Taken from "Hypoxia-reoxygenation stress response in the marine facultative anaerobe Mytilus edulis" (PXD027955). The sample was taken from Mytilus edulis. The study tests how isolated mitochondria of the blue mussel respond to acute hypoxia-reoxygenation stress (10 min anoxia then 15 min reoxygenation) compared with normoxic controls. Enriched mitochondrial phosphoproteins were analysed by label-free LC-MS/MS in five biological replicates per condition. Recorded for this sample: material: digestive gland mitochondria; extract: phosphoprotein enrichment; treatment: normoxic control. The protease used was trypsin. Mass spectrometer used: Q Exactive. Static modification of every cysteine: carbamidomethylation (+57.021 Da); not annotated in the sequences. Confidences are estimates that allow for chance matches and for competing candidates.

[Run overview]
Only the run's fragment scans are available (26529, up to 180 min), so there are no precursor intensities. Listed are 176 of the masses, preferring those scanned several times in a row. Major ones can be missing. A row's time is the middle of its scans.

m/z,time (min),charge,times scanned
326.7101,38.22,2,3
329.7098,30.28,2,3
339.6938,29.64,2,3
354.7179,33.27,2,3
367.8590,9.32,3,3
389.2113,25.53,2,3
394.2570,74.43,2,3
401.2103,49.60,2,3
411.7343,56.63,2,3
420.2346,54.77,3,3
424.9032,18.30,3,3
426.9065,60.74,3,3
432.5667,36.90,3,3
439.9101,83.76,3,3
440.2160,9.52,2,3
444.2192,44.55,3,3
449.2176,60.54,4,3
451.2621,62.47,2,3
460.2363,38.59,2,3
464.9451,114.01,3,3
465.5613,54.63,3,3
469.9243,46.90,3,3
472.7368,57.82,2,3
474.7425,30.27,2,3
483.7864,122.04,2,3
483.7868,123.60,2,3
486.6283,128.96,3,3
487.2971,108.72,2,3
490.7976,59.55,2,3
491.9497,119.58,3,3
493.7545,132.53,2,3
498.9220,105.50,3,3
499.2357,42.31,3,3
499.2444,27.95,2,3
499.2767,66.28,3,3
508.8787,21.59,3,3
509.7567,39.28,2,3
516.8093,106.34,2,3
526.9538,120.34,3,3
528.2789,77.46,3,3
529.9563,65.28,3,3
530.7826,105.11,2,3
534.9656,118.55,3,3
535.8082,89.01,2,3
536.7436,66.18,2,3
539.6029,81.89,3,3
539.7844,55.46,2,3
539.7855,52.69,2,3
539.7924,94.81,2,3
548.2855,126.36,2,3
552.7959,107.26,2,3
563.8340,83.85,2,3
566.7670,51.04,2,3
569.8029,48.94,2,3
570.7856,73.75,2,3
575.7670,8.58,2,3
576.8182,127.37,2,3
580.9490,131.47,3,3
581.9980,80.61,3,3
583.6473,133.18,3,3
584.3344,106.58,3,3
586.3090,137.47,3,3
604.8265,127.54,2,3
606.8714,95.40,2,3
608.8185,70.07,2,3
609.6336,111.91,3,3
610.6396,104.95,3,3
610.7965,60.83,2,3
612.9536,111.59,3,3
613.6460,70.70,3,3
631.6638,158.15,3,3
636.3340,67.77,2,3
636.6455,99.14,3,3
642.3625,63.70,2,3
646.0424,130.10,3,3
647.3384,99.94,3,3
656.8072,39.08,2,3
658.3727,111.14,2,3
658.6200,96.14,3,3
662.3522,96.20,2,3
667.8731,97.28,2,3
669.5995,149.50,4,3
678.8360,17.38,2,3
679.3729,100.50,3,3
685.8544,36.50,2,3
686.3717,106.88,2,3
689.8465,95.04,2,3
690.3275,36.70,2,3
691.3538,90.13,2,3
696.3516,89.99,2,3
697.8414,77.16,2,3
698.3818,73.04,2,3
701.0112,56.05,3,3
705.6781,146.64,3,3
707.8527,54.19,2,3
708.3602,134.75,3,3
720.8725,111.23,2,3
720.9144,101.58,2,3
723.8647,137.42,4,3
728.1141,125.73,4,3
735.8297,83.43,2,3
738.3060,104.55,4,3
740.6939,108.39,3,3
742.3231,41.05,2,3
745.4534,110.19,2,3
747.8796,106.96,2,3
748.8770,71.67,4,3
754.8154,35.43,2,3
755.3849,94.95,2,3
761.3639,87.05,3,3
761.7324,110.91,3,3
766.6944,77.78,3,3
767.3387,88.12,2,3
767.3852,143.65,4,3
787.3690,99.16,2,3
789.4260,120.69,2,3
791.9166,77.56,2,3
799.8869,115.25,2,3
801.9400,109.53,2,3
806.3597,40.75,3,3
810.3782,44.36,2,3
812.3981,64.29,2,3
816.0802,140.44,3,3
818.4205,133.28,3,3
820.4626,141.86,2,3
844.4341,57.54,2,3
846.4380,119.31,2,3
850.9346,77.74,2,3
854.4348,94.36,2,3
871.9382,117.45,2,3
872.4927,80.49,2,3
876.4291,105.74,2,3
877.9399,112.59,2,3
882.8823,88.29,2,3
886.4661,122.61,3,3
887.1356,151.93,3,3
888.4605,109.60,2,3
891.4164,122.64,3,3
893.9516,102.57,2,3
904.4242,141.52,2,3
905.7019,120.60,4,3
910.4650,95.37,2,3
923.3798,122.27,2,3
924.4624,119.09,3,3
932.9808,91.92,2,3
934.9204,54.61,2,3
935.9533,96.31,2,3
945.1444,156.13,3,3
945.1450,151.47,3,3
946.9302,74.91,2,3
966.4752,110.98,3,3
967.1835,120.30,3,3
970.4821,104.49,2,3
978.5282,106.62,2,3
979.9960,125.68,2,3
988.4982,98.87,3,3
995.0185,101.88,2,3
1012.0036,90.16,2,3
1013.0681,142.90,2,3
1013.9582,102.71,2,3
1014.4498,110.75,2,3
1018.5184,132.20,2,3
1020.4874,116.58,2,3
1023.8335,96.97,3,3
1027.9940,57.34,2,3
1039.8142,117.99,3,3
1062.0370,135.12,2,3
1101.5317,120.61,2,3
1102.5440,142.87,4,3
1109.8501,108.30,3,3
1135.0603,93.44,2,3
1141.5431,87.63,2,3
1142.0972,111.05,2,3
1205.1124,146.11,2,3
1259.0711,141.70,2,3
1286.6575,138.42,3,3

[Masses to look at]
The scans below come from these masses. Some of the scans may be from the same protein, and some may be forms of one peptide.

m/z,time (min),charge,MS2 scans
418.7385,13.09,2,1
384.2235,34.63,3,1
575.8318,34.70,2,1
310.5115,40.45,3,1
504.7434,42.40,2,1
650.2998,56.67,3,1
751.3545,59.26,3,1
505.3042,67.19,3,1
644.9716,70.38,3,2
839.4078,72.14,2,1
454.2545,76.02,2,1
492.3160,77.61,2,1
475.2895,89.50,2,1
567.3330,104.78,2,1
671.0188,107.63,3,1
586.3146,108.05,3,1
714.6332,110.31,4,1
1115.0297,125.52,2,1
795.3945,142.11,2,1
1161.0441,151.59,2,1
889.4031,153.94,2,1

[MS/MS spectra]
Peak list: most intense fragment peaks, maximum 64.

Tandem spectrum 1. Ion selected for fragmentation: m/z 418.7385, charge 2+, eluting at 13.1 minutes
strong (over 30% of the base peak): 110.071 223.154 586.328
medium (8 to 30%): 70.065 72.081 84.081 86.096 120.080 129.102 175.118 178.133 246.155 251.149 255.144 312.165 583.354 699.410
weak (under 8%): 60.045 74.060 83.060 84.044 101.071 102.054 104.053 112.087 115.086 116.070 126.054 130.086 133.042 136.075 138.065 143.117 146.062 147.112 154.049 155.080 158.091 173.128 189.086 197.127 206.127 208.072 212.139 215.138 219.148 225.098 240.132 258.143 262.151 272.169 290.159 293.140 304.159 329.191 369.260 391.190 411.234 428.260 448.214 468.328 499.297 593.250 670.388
ID: HLSAVGPR
Estimated confidence: 99%
Protein: 1-phosphatidylinositol 4-kinase (MEDL_59695, A0A8S3UPF6)
Ions assigned: imm S 60.045, imm P 70.065, imm V 72.081, imm L/I 86.096, imm H 110.071, imm R-NH3 112.087, internal-GP 155.080, y1-NH3 158.091, y1 175.118, a2 223.154, internal-SAV-H2O 240.132, b2 251.149, y2-NH3 255.144, internal-SAV 258.143, y2 272.169, y3-NH3 312.165, y3 329.191, y4-NH3 411.234, y4 428.260, y5 499.297, y6 586.328, y7 699.410

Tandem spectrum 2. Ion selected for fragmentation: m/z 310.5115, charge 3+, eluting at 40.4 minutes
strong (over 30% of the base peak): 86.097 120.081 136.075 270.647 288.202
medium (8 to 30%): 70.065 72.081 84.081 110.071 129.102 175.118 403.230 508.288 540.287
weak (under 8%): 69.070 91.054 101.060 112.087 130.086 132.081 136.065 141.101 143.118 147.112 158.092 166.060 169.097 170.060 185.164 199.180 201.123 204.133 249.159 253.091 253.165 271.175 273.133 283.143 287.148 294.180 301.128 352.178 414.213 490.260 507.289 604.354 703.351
ID: ILYHDLR
Estimated confidence: 99%
Protein: Pentatricopeptide repeat-containing protein (MEDL_7014, A0A8S3QDA2)
Ions assigned: imm L/I 86.097, imm H 110.071, imm R-NH3 112.087, imm Y 136.075, y1-NH3 158.092, y1 175.118, a2 199.180, internal-HD 253.091, y4++ 270.647, y2-NH3 271.175, internal-YH-CO 273.133, y2 288.202, internal-YH 301.128, y5++ 352.178, y3 403.230, internal-LYH 414.213, y4 540.287, y5 703.351

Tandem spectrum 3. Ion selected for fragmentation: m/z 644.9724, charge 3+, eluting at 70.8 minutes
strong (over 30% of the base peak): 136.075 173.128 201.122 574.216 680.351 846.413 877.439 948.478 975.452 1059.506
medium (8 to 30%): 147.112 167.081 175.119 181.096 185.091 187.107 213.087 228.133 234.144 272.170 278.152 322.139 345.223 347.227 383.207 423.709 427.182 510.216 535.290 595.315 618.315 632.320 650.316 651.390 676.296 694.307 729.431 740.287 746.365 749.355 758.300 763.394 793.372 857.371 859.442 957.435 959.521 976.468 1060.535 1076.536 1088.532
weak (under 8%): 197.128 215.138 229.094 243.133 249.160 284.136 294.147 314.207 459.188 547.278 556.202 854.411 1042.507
ID: M[+15.9949]PDVDPSVQANLDKEMK
Estimated confidence: 99%
Protein: ATPeF0F6 (MEDL_19909, A0A8S3R897)
Ions assigned: y1 147.112, b2-CH4SO 181.096, y2 278.152, internal-PDVD 427.182, b4 459.188, b5-CH4SO 510.216, y4 535.290, b5-H2O 556.202, b5 574.216, y5 650.316, y12++ 680.351, b7-H2O 740.287, b7 758.300, y6 763.394, b8-CH4SO 793.372, b8 857.371, y7 877.439, y8 948.478, y9-NH3 1059.506, y9 1076.536
Probable second peptide in the scan: TVIEPMASDGLR (2+), giving y1 175.119, b2 201.122, b3 314.207, y3 345.223, y5 547.278, y6 618.315, y7 749.355, y8 846.413, y9 975.452, y10 1088.532

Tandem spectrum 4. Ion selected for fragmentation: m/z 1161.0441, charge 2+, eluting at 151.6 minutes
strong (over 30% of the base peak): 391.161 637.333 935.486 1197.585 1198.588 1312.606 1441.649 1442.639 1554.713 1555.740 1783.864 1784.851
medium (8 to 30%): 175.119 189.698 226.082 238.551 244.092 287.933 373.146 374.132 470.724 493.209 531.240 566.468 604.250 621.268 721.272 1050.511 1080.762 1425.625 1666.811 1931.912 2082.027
ID: QDFFTQLEDFDANIGEIYR
Estimated confidence: 99%
Protein: E3.1.3.5 (MEDL_37563, A0A8S3T186)
Ions assigned: y1 175.119, b2-H2O 226.082, b2 244.092, b3-H2O 373.146, b3-NH3 374.132, b3 391.161, b5-H2O 621.268, y5 637.333, y8 935.486, y9 1050.511, y10 1197.585, y10 isotope 1198.588, y11 1312.606, y12 1441.649, y13 1554.713, y15 1783.864

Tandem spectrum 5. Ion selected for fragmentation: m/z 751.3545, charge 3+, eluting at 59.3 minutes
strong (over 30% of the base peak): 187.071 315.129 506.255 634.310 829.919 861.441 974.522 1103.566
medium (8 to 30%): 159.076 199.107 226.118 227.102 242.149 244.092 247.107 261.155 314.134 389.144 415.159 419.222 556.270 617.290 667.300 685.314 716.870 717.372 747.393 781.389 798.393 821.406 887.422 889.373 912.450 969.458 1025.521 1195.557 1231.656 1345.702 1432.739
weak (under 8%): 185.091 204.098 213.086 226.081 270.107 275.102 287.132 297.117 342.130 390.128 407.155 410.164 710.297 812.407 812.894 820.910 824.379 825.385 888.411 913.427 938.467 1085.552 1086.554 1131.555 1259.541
ID: ADQYDPESNKEINLQSGTNK picked at isotope +1
Estimated confidence: 99%
Protein: Calponin (MEDL_50332, A0A8S3TXL1)
Ions assigned: a2 159.076, internal-DP-CO 185.091, b2 187.071, internal-PE-CO 199.107, internal-DP 213.086, internal-PE 227.102, internal-LQ 242.149, internal-DQ 244.092, y2 261.155, a3 287.132, b3-H2O 297.117, internal-PES 314.134, b3 315.129, internal-DPE 342.130, internal-DQY 407.155, y4 419.222, y5 506.255, internal-PESNK 556.270, y6-NH3 617.290, y6 634.310, internal-PESNKE 685.314, y13++ 716.870, y13++ isotope 717.372, y7 747.393, y14++ 781.389, y15-H2O++ 820.910, y15-NH3++ 821.406, y15++ 829.919, y8 861.441, y16++ 887.422, y9 974.522, y10-H2O 1085.552, y10-H2O isotope 1086.554, y10 1103.566, y11 1231.656, y12 1345.702, y13 1432.739

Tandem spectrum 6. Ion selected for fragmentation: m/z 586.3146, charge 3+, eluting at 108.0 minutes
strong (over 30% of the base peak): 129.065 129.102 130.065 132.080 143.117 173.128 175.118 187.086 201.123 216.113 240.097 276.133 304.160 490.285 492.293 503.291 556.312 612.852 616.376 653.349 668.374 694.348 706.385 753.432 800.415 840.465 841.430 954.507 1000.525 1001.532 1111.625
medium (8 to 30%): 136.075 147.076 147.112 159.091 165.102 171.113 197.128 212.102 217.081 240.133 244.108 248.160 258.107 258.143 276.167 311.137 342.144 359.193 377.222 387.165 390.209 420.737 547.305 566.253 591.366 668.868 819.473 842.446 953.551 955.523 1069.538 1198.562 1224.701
ID: EQFQLGTLSHILNTR
Estimated confidence: 99%
Protein: AP-3 complex subunit beta (MEDL_63553, A0A8S3V666)
Ions assigned: y1 175.118, b2-H2O 240.097, b2 258.107, y2 276.167, internal-GTLS 359.193, y6++ 377.222, b3-H2O 387.165, y3 390.209, y7++ 420.737, y4 503.291, y10-H2O++ 547.305, y10++ 556.312, y11++ 612.852, y5 616.376, y12-NH3++ 668.374, y6 753.432, y7 840.465, y8 953.551, y10 1111.625, y11 1224.701
Probable second peptide in the scan: GLSLFYLETK (2+), giving y1 147.112, b2 171.113, y2 248.160, b3 258.143, y4 490.285, y5 653.349, y6 800.415, y8 1000.525

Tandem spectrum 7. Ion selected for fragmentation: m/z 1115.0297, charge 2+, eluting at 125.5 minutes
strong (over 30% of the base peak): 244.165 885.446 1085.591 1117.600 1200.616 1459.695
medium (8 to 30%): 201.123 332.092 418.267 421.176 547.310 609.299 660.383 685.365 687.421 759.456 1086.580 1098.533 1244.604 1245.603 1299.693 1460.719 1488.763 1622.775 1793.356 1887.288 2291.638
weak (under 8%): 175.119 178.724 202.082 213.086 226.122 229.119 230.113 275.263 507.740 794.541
ID: DISQYYCVDPSVDINTIAR
Estimated confidence: 90%
Protein: Methyltransferase-like protein 17, mitochondrial (MEDL_7524, A0A8S3QBD3)
Ions assigned: y1 175.119, a2 201.123, internal-DP 213.086, b2 229.119, y6 687.421, y10 1085.591, y11 1200.616, y12 1299.693, y13 1459.695, y14 1622.775

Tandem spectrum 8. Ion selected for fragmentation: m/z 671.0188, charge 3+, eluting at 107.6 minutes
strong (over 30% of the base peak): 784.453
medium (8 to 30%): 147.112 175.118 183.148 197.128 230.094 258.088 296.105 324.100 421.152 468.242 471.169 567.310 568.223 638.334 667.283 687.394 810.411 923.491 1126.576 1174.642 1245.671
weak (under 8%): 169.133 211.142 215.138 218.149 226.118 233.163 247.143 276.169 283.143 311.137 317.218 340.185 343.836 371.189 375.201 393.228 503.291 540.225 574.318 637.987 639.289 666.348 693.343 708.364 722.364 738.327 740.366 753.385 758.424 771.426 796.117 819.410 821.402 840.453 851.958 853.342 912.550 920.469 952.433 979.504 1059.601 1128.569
ID: VPCYFVADFKPLEQVAK
Estimated confidence: 99%
Protein: Methyltransferase-like protein 17, mitochondrial (MEDL_7524, A0A8S3QBD3)
Ions assigned: y1 147.112, a2 169.133, b2 197.128, y2 218.149, y3 317.218, internal-PLE 340.185, internal-LEQ 371.189, internal-PCY 421.152, internal-PLEQ 468.242, internal-CYF 471.169, internal-PLEQV 567.310, internal-PCYF 568.223, y5 574.318, y16+++ 637.987, a5 639.289, b5 667.283, y6 687.394, internal-PCYFVA 738.327, y7 784.453, y8 912.550, y10 1174.642, y11 1245.671

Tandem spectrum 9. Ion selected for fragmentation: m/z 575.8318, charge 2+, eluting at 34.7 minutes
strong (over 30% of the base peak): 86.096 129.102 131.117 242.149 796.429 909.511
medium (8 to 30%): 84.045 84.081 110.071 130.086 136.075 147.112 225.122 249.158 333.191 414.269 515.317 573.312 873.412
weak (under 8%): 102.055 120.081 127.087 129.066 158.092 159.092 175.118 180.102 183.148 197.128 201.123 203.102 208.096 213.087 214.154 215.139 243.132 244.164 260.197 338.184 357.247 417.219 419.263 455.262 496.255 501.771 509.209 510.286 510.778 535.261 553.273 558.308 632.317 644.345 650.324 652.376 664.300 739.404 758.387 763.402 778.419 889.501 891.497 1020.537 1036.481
ID: LQIGSHTGPIK
Estimated confidence: 99%
Protein: E3.1.3.5 (MEDL_37563, A0A8S3T186)
Ions assigned: imm Q-NH3 84.045, imm K-NH3 84.081, imm L/I 86.096, imm H 110.071, y1-H2O 129.102, y1-NH3 130.086, y1 147.112, a2 214.154, b2-NH3 225.122, b2 242.149, y5-H2O++ 249.158, y2 260.197, y3 357.247, y4 414.269, y9++ 455.262, y10-H2O++ 510.286, y10-NH3++ 510.778, y5 515.317, y6 652.376, y7 739.404, y8-H2O 778.419, y8 796.429, y9-H2O 891.497, y9 909.511, y10-NH3 1020.537

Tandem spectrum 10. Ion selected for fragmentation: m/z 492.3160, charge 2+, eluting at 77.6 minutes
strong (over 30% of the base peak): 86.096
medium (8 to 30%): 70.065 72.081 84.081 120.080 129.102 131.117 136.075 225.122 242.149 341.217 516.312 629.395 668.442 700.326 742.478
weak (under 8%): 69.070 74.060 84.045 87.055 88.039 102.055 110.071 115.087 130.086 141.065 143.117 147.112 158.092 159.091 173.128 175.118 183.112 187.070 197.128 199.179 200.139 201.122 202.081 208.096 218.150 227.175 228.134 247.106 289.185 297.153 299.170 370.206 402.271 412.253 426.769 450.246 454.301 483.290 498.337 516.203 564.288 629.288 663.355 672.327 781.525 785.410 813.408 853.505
ID: LQIINLAAK
Estimated confidence: 99%
Protein: AP-3 complex subunit beta (MEDL_63553, A0A8S3V666)
Ions assigned: imm Q-NH3 84.045, imm K-NH3 84.081, imm L/I 86.096, imm N 87.055, y1-H2O 129.102, y1-NH3 130.086, y1 147.112, internal-II-CO 199.179, y2-H2O 200.139, y2-NH3 201.122, y2 218.150, b2-NH3 225.122, internal-II 227.175, internal-IN 228.134, b2 242.149, y3 289.185, internal-NLA 299.170, internal-IIN 341.217, internal-NLAA 370.206, y4 402.271, internal-INLA 412.253, internal-IINL 454.301, y5 516.312, y6 629.395, y7 742.478, y8-NH3 853.505

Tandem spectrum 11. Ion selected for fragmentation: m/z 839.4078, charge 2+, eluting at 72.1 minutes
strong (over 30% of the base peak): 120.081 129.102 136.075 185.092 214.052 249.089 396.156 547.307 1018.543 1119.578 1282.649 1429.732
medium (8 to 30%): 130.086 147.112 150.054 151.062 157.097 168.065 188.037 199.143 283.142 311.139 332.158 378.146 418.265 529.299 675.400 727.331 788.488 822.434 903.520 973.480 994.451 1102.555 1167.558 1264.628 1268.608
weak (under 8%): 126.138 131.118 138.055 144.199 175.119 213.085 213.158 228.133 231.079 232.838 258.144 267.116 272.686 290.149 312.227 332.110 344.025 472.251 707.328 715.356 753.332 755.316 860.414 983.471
ID: no reliable match

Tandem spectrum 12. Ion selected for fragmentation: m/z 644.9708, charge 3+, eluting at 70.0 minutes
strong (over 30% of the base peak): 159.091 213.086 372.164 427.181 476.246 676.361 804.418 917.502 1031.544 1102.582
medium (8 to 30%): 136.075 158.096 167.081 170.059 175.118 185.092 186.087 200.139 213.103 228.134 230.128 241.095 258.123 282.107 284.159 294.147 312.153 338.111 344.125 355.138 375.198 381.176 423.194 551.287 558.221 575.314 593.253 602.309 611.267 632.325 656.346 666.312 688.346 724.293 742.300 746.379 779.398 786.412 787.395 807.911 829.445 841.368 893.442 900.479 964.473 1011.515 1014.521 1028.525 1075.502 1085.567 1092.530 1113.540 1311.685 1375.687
ID: MPDVDPSVQANLDKEM[+15.9949]K
Estimated confidence: 99%
Protein: ATPeF0F6 (MEDL_19909, A0A8S3R897)
Ions assigned: y2 294.147, b3 344.125, y3 423.194, y4 551.287, b5 558.221, y5-CH4SO 602.309, y12-CH4SO++ 656.346, y5 666.312, y12++ 688.346, b7-H2O 724.293, b7 742.300, y6 779.398, y7-CH4SO 829.445, b8 841.368, y7 893.442, y8-CH4SO 900.479, y8 964.473, y9-NH3 1075.502, y9 1092.530, y12-CH4SO 1311.685, y12 1375.687

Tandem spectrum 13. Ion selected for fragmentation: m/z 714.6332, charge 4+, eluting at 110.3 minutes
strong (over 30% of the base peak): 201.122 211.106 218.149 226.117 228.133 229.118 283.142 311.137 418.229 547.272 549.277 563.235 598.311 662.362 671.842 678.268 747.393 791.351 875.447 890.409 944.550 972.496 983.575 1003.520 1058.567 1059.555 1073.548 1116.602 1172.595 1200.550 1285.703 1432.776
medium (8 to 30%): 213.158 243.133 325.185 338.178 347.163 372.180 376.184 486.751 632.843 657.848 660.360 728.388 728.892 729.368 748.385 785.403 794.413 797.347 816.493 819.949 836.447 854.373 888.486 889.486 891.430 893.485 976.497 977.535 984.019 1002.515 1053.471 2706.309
ID: LNPGAVSHIPEAVHFLVTPQSLEAEAK picked at isotope +1
Estimated confidence: 99%
Protein: 1-phosphatidylinositol 4-kinase (MEDL_59695, A0A8S3UPF6)
Ions assigned: y2-NH3 201.122, b2-NH3 211.106, y2 218.149, internal-PGA 226.117, b2 228.133, b3 325.185, y4 418.229, y9++ 486.751, y5 547.272, internal-PGAVSH 549.277, y6 660.360, y7-H2O 729.368, y7 747.393, b15++ 785.403, y8 875.447, b9 889.486, y9 972.496, y10 1073.548, y11 1172.595, b13 1285.703, y13 1432.776

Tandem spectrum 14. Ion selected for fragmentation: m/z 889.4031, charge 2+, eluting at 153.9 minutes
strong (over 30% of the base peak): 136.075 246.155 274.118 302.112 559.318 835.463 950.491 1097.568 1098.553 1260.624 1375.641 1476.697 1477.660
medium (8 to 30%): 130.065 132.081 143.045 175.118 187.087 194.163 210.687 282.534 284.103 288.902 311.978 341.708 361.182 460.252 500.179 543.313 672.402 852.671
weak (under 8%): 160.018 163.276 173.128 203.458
ID: DWTDYFDYIVVDAR
Estimated confidence: 99%
Protein: E3.1.3.5 (MEDL_37563, A0A8S3T186)
Ions assigned: imm Y 136.075, y1 175.118, y2 246.155, a2 274.118, b2-H2O 284.103, b2 302.112, y3 361.182, y4 460.252, b4-H2O 500.179, y5 559.318, y6 672.402, y7 835.463, y8 950.491, y9 1097.568, y10 1260.624, y11 1375.641, y12 1476.697

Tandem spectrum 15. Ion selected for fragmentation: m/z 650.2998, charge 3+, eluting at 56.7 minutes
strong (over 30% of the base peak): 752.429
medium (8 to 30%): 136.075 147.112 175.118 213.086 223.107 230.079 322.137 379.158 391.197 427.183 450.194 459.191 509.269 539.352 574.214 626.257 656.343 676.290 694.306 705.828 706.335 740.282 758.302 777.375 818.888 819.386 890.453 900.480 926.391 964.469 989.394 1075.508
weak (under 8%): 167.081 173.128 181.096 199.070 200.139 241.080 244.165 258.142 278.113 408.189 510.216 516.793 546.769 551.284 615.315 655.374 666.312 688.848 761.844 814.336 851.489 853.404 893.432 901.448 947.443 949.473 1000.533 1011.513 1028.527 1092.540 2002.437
Compared with scan 3, the neutral mass is about 15.98 Da heavier. Recurring here: that scan's b4, b5, b7 and y1. Moved by the same mass: scan 3's y4 to 551.284, y5 to 666.312, y7 to 893.432, y8 to 964.469, y9 to 1092.540.
ID: M[+15.9949]PDVDPSVQANLDKEM[+15.9949]K
Estimated confidence: 90%
Protein: ATPeF0F6 (MEDL_19909, A0A8S3R897)
Ions assigned: y1 147.112, b2-CH4SO 181.096, internal-PDVD 427.183, b4 459.191, b5-CH4SO 510.216, y9++ 546.769, y4 551.284, b5 574.214, y5 666.312, b7-CH4SO 694.306, b7-H2O 740.282, b7 758.302, b15-H2O++ 819.386, y7 893.432, y8-CH4SO 900.480, y16++ 901.448, y8-NH3 947.443, y8 964.469, y9-CH4SO 1028.527, y9-NH3 1075.508, y9 1092.540

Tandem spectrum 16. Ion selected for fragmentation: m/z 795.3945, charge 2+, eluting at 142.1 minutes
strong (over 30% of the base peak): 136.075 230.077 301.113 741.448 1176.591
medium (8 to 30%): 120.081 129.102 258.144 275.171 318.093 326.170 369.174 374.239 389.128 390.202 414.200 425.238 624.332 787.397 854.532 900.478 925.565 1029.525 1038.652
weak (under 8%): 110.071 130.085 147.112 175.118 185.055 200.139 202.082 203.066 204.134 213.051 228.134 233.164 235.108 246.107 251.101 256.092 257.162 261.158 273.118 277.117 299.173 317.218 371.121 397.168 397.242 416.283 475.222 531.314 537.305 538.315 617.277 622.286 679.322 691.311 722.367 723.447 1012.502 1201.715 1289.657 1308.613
ID: DNALFELYSYVQK
Estimated confidence: 99%
Protein: PLXNA (MEDL_5038, A0A8S3Q238)
Ions assigned: imm F 120.081, y1-H2O 129.102, y1-NH3 130.085, imm Y 136.075, y1 147.112, internal-VQ-CO 200.139, a2 202.082, b2-NH3 213.051, internal-VQ 228.134, b2 230.077, internal-LF-CO 233.164, internal-YS 251.101, y2-H2O 257.162, y2-NH3 258.144, internal-LF 261.158, a3 273.118, y2 275.171, internal-FE 277.117, internal-NAL 299.173, b3 301.113, y3 374.239, internal-LFE 390.202, b4-NH3 397.168, b4 414.200, y4 537.305, y5 624.332, y6 787.397, y7 900.478, y8-NH3 1012.502, y8 1029.525, y9 1176.591

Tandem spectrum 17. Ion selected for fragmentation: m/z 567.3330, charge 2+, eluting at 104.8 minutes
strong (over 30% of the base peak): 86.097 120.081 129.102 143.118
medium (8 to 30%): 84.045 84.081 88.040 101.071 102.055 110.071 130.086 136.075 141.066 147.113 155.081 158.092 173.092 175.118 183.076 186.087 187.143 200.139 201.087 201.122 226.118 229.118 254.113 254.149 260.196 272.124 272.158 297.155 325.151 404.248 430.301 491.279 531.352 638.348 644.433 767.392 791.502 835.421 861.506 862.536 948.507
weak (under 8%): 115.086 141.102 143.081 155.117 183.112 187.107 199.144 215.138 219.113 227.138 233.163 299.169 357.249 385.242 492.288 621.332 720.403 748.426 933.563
ID: EAAAFLTGIIK
Estimated confidence: 99%
Protein: 1-phosphatidylinositol 4-kinase (MEDL_59695, A0A8S3UPF6)
Ions assigned: imm E-H2O 84.045, imm K-NH3 84.081, imm L/I 86.097, a1 102.055, internal-AA-CO 115.086, imm F 120.081, y1-H2O 129.102, y1-NH3 130.086, internal-AA 143.081, y1 147.113, a2 173.092, b2-H2O 183.076, internal-LT-CO 187.143, b2 201.087, internal-LT 215.138, internal-AF 219.113, b3-H2O 254.113, internal-LTG-H2O 254.149, y2 260.196, b3 272.124, internal-LTG 272.158, b4-H2O 325.151, internal-LTGI 385.242, y4 430.301, y5 531.352, y6 644.433, y7 791.502, y8 862.536
Probable second peptide in the scan: NIQAEEM[+15.9949]VEFSSGLK (3+), giving y4 404.248, y5 491.279, y6 638.348, y7 767.392

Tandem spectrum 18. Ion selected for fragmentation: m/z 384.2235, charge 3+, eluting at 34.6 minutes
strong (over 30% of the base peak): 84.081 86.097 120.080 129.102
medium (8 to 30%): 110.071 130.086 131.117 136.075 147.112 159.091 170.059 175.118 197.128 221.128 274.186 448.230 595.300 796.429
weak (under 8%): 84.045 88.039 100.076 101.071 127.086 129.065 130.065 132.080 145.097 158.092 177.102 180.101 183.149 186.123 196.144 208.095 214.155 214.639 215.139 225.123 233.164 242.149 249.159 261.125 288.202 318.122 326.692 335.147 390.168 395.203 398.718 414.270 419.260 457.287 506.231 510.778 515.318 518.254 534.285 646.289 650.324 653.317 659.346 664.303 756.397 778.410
The same neutral mass as scan 9, at another charge and at about the same time. Shared peaks include scan 9's b2, y1, y4, y5 and y8.
ID: LQIGSHTGPIK
Estimated confidence: 99%
Protein: E3.1.3.5 (MEDL_37563, A0A8S3T186)
Ions assigned: imm Q-NH3 84.045, imm K-NH3 84.081, imm L/I 86.097, imm Q 101.071, imm H 110.071, y1-H2O 129.102, y1-NH3 130.086, y1 147.112, a2 214.155, b2-NH3 225.123, b2 242.149, y5-H2O++ 249.159, y6++ 326.692, internal-IGSH 395.203, y8++ 398.718, y4 414.270, y10-NH3++ 510.778, y5 515.318, y8 796.429

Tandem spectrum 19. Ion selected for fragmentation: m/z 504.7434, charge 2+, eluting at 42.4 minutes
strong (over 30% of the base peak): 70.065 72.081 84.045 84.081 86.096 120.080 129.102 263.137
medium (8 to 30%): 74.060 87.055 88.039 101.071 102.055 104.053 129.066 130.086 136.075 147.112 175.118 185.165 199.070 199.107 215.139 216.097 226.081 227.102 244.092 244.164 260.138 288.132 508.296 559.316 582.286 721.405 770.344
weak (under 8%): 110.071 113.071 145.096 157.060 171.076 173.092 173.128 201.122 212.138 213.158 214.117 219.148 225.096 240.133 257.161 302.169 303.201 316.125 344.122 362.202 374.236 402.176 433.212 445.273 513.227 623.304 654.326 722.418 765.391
ID: none found

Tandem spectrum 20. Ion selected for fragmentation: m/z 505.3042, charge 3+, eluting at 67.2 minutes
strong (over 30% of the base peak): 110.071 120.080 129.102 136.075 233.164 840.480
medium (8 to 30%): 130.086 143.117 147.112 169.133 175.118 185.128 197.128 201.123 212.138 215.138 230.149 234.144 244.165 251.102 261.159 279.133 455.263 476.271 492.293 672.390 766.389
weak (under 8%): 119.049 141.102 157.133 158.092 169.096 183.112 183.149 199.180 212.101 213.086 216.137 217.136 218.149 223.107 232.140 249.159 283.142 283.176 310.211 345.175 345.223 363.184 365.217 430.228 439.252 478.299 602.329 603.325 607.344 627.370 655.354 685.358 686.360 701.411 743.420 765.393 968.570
ID: IFLATKPAPVLESK
Estimated confidence: 99%
Protein: AP-3 complex subunit beta (MEDL_63553, A0A8S3V666)
Ions assigned: imm F 120.080, y1-H2O 129.102, y1-NH3 130.086, y1 147.112, a2 233.164, y2 234.144, b2 261.159, internal-PVL 310.211, y3-H2O 345.175, y3 363.184, internal-PAPV 365.217, internal-PVLE 439.252, y4 476.271, internal-PAPVL 478.299, internal-PAPVLE 607.344, y12++ 627.370, y6 672.390, y7 743.420, y8 840.480, y9 968.570
Probable second peptide in the scan: GATLSHHNILNNSYFIGR (4+), giving y1 175.118, y2 232.140, y3 345.223, b5 430.228, y4 492.293, y5 655.354

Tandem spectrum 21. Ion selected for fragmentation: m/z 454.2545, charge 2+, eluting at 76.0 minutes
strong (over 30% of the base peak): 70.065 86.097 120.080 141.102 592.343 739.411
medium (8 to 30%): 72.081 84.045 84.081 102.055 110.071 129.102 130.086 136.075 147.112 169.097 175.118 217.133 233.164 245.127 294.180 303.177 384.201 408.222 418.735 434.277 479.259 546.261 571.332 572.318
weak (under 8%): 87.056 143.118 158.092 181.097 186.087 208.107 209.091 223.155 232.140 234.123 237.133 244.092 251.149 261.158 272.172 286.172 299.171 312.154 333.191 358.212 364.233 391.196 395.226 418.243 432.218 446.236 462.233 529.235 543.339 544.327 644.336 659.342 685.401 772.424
ID: APFLANFK
Estimated confidence: 99%
Protein: 1-phosphatidylinositol 4-kinase (MEDL_59695, A0A8S3UPF6)
Ions assigned: imm P 70.065, imm K-NH3 84.081, imm L/I 86.097, imm N 87.056, imm F 120.080, y1-H2O 129.102, y1-NH3 130.086, a2 141.102, y1 147.112, internal-AN-CO 158.092, b2 169.097, internal-AN 186.087, internal-PF-CO 217.133, internal-FL-CO 233.164, internal-PF 245.127, internal-FL 261.158, y2 294.180, internal-LAN 299.171, internal-PFL 358.212, y3-NH3 391.196, y3 408.222, y7++ 418.735, internal-FLAN 446.236, y4-NH3 462.233, y4 479.259, y5 592.343, y6 739.411

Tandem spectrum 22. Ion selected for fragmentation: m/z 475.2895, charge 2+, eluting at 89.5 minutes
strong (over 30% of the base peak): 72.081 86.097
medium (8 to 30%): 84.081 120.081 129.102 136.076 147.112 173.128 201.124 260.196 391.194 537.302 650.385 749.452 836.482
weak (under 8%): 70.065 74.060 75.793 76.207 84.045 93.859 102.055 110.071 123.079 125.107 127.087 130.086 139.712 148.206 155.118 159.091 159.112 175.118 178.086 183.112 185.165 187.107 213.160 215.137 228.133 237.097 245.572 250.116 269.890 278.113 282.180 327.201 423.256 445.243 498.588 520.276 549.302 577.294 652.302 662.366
ID: LSVLNYLK
Estimated confidence: 99%
Protein: Pentatricopeptide repeat-containing protein (MEDL_7014, A0A8S3QDA2)
Ions assigned: imm V 72.081, imm K-NH3 84.081, imm L/I 86.097, y1-H2O 129.102, y1-NH3 130.086, imm Y 136.076, y1 147.112, internal-SV-CO 159.112, a2 173.128, b2-H2O 183.112, internal-VL-CO 185.165, internal-SV 187.107, b2 201.124, internal-VL 213.160, internal-LN 228.133, internal-NY-CO 250.116, y2 260.196, internal-NY 278.113, b3-H2O 282.180, internal-VLN 327.201, internal-LNY 391.194, y3 423.256, y4-NH3 520.276, y4 537.302, y5 650.385, y6 749.452, y7 836.482

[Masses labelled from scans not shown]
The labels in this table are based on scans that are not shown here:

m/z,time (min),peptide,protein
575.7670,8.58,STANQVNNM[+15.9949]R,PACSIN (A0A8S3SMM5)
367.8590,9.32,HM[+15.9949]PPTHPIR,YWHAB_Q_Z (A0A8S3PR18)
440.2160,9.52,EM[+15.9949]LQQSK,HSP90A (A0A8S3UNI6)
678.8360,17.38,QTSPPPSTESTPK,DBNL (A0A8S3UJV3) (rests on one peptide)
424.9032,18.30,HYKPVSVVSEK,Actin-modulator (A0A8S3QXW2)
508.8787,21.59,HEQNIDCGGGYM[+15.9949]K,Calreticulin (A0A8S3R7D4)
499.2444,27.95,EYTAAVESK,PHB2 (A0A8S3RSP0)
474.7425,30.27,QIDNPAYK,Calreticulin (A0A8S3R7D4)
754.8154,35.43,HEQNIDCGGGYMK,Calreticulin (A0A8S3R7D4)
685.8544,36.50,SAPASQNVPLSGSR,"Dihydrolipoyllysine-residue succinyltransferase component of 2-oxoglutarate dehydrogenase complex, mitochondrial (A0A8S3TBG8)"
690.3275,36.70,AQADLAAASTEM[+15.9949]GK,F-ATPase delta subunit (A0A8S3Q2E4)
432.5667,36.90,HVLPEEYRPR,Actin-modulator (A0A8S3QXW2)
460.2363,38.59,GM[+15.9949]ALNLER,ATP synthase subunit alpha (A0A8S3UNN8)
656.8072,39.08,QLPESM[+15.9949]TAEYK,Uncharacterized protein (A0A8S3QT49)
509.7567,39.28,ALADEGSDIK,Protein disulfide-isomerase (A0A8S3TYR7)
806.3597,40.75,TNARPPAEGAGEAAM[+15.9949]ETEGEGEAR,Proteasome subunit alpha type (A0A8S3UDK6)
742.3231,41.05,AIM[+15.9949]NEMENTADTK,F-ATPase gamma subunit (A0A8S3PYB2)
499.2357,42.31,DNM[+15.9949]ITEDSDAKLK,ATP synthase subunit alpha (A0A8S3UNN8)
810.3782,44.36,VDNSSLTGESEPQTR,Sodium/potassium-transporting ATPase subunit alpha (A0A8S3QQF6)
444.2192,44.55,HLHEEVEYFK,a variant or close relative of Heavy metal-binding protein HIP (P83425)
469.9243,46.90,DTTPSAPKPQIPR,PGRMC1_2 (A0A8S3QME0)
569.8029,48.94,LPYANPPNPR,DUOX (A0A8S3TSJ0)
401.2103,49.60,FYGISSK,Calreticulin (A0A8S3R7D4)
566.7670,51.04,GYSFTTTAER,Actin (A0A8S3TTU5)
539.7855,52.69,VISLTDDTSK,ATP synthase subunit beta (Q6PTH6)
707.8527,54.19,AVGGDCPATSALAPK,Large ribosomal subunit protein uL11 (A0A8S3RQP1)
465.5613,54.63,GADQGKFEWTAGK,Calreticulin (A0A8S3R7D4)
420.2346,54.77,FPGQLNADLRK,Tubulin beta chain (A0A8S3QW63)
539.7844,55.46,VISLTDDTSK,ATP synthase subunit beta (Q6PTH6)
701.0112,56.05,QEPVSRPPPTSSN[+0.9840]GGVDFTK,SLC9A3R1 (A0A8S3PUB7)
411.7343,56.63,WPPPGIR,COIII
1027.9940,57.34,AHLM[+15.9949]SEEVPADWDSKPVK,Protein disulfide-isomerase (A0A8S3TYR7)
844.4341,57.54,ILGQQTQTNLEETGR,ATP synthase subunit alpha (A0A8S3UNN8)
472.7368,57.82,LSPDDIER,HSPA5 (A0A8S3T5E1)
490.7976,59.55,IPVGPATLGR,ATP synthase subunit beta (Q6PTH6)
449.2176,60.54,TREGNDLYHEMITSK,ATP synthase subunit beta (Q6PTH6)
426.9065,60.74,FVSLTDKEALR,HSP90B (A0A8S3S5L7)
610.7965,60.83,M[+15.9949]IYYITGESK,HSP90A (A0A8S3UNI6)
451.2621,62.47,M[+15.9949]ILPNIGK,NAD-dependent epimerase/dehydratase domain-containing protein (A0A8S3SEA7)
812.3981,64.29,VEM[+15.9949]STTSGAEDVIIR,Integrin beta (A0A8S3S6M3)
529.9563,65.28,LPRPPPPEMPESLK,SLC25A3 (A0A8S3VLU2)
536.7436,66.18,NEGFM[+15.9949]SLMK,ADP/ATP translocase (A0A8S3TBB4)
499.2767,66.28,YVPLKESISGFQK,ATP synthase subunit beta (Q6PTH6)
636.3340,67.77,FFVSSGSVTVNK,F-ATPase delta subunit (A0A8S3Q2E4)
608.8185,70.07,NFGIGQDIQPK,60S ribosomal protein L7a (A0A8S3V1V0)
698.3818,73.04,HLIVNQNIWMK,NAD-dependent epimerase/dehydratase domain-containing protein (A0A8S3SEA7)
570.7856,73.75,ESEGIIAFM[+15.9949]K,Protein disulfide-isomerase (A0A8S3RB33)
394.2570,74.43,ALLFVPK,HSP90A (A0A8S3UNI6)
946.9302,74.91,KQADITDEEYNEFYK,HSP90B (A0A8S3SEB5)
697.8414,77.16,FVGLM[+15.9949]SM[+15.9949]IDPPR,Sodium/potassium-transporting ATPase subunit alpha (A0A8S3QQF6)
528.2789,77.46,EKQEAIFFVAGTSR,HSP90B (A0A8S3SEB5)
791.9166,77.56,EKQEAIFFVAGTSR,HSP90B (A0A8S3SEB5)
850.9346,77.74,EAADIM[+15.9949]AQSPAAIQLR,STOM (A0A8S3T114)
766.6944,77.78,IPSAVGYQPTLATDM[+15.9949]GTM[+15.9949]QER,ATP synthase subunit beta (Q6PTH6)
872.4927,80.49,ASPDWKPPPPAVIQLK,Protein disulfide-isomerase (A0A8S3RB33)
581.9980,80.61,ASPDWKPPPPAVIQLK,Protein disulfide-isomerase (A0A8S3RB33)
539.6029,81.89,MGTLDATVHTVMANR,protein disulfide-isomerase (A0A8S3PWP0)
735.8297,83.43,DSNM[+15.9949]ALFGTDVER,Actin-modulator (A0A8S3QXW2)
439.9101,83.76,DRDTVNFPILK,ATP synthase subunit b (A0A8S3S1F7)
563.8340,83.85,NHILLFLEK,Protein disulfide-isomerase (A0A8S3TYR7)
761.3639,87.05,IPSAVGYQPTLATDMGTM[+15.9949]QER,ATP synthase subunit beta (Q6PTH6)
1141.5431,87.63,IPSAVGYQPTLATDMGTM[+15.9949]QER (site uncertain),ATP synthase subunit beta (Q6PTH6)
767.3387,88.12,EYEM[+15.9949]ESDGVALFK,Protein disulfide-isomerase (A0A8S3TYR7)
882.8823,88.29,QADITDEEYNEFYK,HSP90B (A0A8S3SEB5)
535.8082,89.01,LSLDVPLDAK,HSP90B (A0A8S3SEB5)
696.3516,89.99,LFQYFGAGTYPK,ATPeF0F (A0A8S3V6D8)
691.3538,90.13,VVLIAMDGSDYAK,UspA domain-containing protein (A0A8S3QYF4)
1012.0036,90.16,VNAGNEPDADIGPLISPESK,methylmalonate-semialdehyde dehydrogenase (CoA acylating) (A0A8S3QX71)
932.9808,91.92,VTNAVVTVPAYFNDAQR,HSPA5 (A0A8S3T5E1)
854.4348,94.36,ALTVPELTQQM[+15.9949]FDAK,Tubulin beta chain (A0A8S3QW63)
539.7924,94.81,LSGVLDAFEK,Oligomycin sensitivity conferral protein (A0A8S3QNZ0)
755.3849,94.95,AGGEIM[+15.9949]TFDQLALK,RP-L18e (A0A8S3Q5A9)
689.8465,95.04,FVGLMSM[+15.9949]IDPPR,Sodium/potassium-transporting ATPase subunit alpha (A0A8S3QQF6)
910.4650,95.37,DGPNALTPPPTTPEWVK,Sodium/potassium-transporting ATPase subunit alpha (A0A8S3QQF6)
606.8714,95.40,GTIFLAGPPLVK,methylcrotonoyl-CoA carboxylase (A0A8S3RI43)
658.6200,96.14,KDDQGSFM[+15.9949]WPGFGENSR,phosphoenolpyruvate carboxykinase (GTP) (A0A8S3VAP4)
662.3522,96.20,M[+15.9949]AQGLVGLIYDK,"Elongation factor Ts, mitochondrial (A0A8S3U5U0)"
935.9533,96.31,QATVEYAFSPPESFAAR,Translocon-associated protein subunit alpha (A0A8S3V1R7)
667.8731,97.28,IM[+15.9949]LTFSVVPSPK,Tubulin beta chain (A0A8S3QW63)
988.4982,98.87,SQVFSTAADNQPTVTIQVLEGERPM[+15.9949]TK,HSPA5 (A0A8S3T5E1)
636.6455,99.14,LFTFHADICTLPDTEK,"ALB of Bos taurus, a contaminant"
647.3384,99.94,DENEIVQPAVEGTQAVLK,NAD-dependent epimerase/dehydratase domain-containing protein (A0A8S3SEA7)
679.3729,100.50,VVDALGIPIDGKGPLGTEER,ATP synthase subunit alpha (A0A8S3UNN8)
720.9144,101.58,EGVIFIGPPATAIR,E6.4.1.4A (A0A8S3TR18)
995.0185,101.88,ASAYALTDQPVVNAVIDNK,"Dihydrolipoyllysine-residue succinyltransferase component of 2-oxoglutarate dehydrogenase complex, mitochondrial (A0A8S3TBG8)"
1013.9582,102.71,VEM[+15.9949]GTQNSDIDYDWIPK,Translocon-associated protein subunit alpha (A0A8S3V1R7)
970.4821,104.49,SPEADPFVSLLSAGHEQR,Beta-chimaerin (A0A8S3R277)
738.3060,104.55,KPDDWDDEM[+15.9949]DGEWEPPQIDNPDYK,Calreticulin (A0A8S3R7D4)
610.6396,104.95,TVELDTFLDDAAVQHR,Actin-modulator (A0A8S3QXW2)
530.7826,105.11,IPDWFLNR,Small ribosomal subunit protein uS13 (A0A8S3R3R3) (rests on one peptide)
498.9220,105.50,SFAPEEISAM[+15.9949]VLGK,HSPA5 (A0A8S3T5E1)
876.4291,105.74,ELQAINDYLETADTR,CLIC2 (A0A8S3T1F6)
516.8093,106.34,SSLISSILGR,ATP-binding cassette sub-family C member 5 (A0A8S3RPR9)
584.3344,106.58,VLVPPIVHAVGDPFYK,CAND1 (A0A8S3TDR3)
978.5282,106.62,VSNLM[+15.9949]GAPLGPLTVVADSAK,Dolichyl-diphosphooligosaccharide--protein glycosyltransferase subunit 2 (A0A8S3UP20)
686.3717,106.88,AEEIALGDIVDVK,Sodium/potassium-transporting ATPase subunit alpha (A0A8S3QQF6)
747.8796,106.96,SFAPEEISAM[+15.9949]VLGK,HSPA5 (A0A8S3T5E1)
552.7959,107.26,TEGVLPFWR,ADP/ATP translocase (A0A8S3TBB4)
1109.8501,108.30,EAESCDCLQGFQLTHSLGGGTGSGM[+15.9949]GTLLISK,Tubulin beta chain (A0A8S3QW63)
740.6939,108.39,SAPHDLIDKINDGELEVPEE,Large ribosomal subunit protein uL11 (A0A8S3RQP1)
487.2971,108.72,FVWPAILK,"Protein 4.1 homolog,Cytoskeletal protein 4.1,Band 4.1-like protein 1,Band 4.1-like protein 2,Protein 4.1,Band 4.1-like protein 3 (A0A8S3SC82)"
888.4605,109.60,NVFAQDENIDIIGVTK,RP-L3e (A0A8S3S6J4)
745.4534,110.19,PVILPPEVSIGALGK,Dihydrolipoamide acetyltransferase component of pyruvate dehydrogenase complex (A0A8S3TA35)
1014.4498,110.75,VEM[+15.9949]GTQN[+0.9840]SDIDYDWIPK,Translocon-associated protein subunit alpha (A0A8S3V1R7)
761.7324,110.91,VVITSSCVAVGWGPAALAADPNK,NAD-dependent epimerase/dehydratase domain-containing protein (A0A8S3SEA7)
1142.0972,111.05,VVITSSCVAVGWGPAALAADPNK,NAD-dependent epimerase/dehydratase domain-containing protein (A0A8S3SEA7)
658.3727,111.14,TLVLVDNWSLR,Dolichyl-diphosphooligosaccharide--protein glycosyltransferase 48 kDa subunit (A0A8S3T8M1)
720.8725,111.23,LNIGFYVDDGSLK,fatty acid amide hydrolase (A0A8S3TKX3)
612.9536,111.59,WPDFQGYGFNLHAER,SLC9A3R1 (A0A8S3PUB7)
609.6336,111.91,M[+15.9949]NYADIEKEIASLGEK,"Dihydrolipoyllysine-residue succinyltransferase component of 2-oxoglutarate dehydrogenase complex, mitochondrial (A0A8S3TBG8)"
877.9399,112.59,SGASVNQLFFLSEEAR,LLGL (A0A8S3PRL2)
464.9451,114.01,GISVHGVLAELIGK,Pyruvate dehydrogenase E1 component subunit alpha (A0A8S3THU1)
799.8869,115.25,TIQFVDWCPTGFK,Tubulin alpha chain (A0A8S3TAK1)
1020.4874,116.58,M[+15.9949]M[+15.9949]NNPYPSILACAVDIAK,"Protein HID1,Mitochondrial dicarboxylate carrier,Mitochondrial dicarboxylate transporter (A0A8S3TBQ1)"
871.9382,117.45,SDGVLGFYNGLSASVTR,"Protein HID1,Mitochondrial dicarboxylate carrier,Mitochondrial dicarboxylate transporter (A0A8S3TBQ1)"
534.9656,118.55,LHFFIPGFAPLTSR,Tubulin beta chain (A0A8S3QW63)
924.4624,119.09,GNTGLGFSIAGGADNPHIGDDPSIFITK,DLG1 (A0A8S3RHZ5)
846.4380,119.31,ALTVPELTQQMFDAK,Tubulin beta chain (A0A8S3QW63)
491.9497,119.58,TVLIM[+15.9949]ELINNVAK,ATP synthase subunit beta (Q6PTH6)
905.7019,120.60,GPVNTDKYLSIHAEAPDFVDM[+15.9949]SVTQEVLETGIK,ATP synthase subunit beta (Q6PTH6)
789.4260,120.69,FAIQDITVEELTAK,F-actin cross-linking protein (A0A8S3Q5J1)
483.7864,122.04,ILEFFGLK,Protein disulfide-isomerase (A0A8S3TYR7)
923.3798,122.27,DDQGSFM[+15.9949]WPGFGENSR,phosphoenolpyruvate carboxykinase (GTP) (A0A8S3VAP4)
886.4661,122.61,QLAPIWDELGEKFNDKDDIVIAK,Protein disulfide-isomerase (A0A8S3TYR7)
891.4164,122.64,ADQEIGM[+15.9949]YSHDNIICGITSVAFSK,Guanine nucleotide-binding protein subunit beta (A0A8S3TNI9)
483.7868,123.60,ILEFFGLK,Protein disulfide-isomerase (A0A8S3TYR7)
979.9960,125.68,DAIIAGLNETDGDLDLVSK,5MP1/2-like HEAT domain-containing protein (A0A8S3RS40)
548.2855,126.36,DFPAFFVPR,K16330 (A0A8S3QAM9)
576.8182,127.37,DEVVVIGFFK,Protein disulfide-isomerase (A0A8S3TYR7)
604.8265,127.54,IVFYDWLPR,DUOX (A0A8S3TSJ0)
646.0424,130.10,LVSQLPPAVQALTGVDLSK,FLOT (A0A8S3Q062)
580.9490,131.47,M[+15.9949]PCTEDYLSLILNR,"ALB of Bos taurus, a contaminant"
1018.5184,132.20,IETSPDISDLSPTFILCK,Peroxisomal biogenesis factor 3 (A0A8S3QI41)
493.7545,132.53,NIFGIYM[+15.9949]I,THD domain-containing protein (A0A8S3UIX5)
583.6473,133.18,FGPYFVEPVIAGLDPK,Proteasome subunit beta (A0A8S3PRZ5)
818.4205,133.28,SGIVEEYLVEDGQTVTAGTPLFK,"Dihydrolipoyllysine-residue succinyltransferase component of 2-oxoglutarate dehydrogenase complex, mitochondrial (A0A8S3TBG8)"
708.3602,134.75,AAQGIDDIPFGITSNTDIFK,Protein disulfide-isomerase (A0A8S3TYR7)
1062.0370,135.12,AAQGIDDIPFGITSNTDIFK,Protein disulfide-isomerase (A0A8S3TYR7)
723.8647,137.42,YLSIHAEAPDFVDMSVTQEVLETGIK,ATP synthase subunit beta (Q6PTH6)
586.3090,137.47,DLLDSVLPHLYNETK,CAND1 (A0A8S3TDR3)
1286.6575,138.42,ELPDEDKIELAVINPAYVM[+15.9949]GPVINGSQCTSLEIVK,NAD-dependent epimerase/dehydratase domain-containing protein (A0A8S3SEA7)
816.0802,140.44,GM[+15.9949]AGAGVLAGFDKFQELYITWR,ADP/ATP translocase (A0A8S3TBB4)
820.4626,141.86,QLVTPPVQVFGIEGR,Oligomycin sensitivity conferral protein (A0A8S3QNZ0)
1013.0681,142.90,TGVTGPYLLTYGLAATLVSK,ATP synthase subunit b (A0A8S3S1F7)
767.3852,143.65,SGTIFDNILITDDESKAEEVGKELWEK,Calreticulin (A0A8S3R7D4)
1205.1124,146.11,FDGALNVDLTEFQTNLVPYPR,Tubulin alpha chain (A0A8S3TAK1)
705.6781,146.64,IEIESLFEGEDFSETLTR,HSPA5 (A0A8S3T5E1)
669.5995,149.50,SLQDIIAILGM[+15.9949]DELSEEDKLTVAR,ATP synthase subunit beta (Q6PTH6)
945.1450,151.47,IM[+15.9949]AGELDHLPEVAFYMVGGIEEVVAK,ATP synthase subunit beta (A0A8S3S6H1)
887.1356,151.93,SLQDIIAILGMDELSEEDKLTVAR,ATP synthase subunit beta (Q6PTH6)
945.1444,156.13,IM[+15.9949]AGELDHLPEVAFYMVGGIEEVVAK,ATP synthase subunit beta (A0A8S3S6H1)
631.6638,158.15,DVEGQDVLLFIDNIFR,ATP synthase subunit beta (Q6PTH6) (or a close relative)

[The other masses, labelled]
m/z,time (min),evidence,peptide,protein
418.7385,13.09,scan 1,HLSAVGPR,1-phosphatidylinositol 4-kinase (A0A8S3UPF6)
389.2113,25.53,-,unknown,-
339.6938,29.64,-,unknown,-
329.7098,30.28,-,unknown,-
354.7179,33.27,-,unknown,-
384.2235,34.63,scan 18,LQIGSHTGPIK,E3.1.3.5 (A0A8S3T186)
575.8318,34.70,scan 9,LQIGSHTGPIK,E3.1.3.5 (A0A8S3T186)
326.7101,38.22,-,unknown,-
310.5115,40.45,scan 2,ILYHDLR,Pentatricopeptide repeat-containing protein (A0A8S3QDA2)
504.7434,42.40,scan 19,unknown,-
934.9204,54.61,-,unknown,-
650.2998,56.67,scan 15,M[+15.9949]PDVDPSVQANLDKEM[+15.9949]K,ATPeF0F6 (A0A8S3R897)
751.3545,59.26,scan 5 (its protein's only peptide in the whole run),ADQYDPESNKEINLQSGTNK picked at isotope +1,Calponin (A0A8S3TXL1) (rests on one peptide)
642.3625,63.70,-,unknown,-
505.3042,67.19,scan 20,IFLATKPAPVLESK,AP-3 complex subunit beta (A0A8S3V666)
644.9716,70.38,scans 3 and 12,MPDVDPSVQANLDKEM[+15.9949]K,ATPeF0F6 (A0A8S3R897)
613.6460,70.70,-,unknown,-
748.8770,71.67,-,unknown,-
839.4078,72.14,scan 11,unknown,-
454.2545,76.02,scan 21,APFLANFK,1-phosphatidylinositol 4-kinase (A0A8S3UPF6)
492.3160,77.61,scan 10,LQIINLAAK,AP-3 complex subunit beta (A0A8S3V666)
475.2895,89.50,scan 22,LSVLNYLK,Pentatricopeptide repeat-containing protein (A0A8S3QDA2)
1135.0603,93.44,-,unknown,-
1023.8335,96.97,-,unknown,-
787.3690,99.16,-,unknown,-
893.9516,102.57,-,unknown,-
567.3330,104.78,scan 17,EAAAFLTGIIK,1-phosphatidylinositol 4-kinase (A0A8S3UPF6)
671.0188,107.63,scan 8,VPCYFVADFKPLEQVAK,"Methyltransferase-like protein 17, mitochondrial (A0A8S3QBD3)"
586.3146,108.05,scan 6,EQFQLGTLSHILNTR,AP-3 complex subunit beta (A0A8S3V666)
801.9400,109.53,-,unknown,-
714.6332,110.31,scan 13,LNPGAVSHIPEAVHFLVTPQSLEAEAK picked at isotope +1,1-phosphatidylinositol 4-kinase (A0A8S3UPF6)
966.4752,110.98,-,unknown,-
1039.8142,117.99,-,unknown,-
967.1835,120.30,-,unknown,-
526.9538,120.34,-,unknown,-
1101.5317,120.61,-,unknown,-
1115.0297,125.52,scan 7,DISQYYCVDPSVDINTIAR,"Methyltransferase-like protein 17, mitochondrial (A0A8S3QBD3)"
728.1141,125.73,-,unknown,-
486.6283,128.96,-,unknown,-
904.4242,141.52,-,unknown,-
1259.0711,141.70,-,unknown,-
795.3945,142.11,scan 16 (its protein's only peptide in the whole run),DNALFELYSYVQK,PLXNA (A0A8S3Q238) (rests on one peptide)
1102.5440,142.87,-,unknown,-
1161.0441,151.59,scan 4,QDFFTQLEDFDANIGEIYR,E3.1.3.5 (A0A8S3T186)
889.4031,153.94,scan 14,DWTDYFDYIVVDAR,E3.1.3.5 (A0A8S3T186)

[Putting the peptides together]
- Scans 1, 13, 17 and 21: 4 peptides of 1-phosphatidylinositol 4-kinase (MEDL_59695, A0A8S3UPF6). These scans cover residues 319-326, 560-586, 783-790 and 1042-1052 of its 1075 residues.
- Scans 2 and 22: 2 peptides of Pentatricopeptide repeat-containing protein (MEDL_7014, A0A8S3QDA2). These scans cover residues 228-234 and 328-335 of its 428 residues.
- Scans 4, 9, 14 and 18: 3 peptides of E3.1.3.5 (MEDL_37563, A0A8S3T186). These scans cover residues 250-263, 284-294 and 358-376 of its 513 residues.
- Scans 6, 10 and 20: 3 peptides of AP-3 complex subunit beta (MEDL_63553, A0A8S3V666). These scans cover residues 467-475, 530-543 and 548-562 of its 1014 residues.
- Scans 7 and 8: 2 peptides of Methyltransferase-like protein 17, mitochondrial (MEDL_7524, A0A8S3QBD3). These scans cover residues 233-251 and 370-386 of its 503 residues.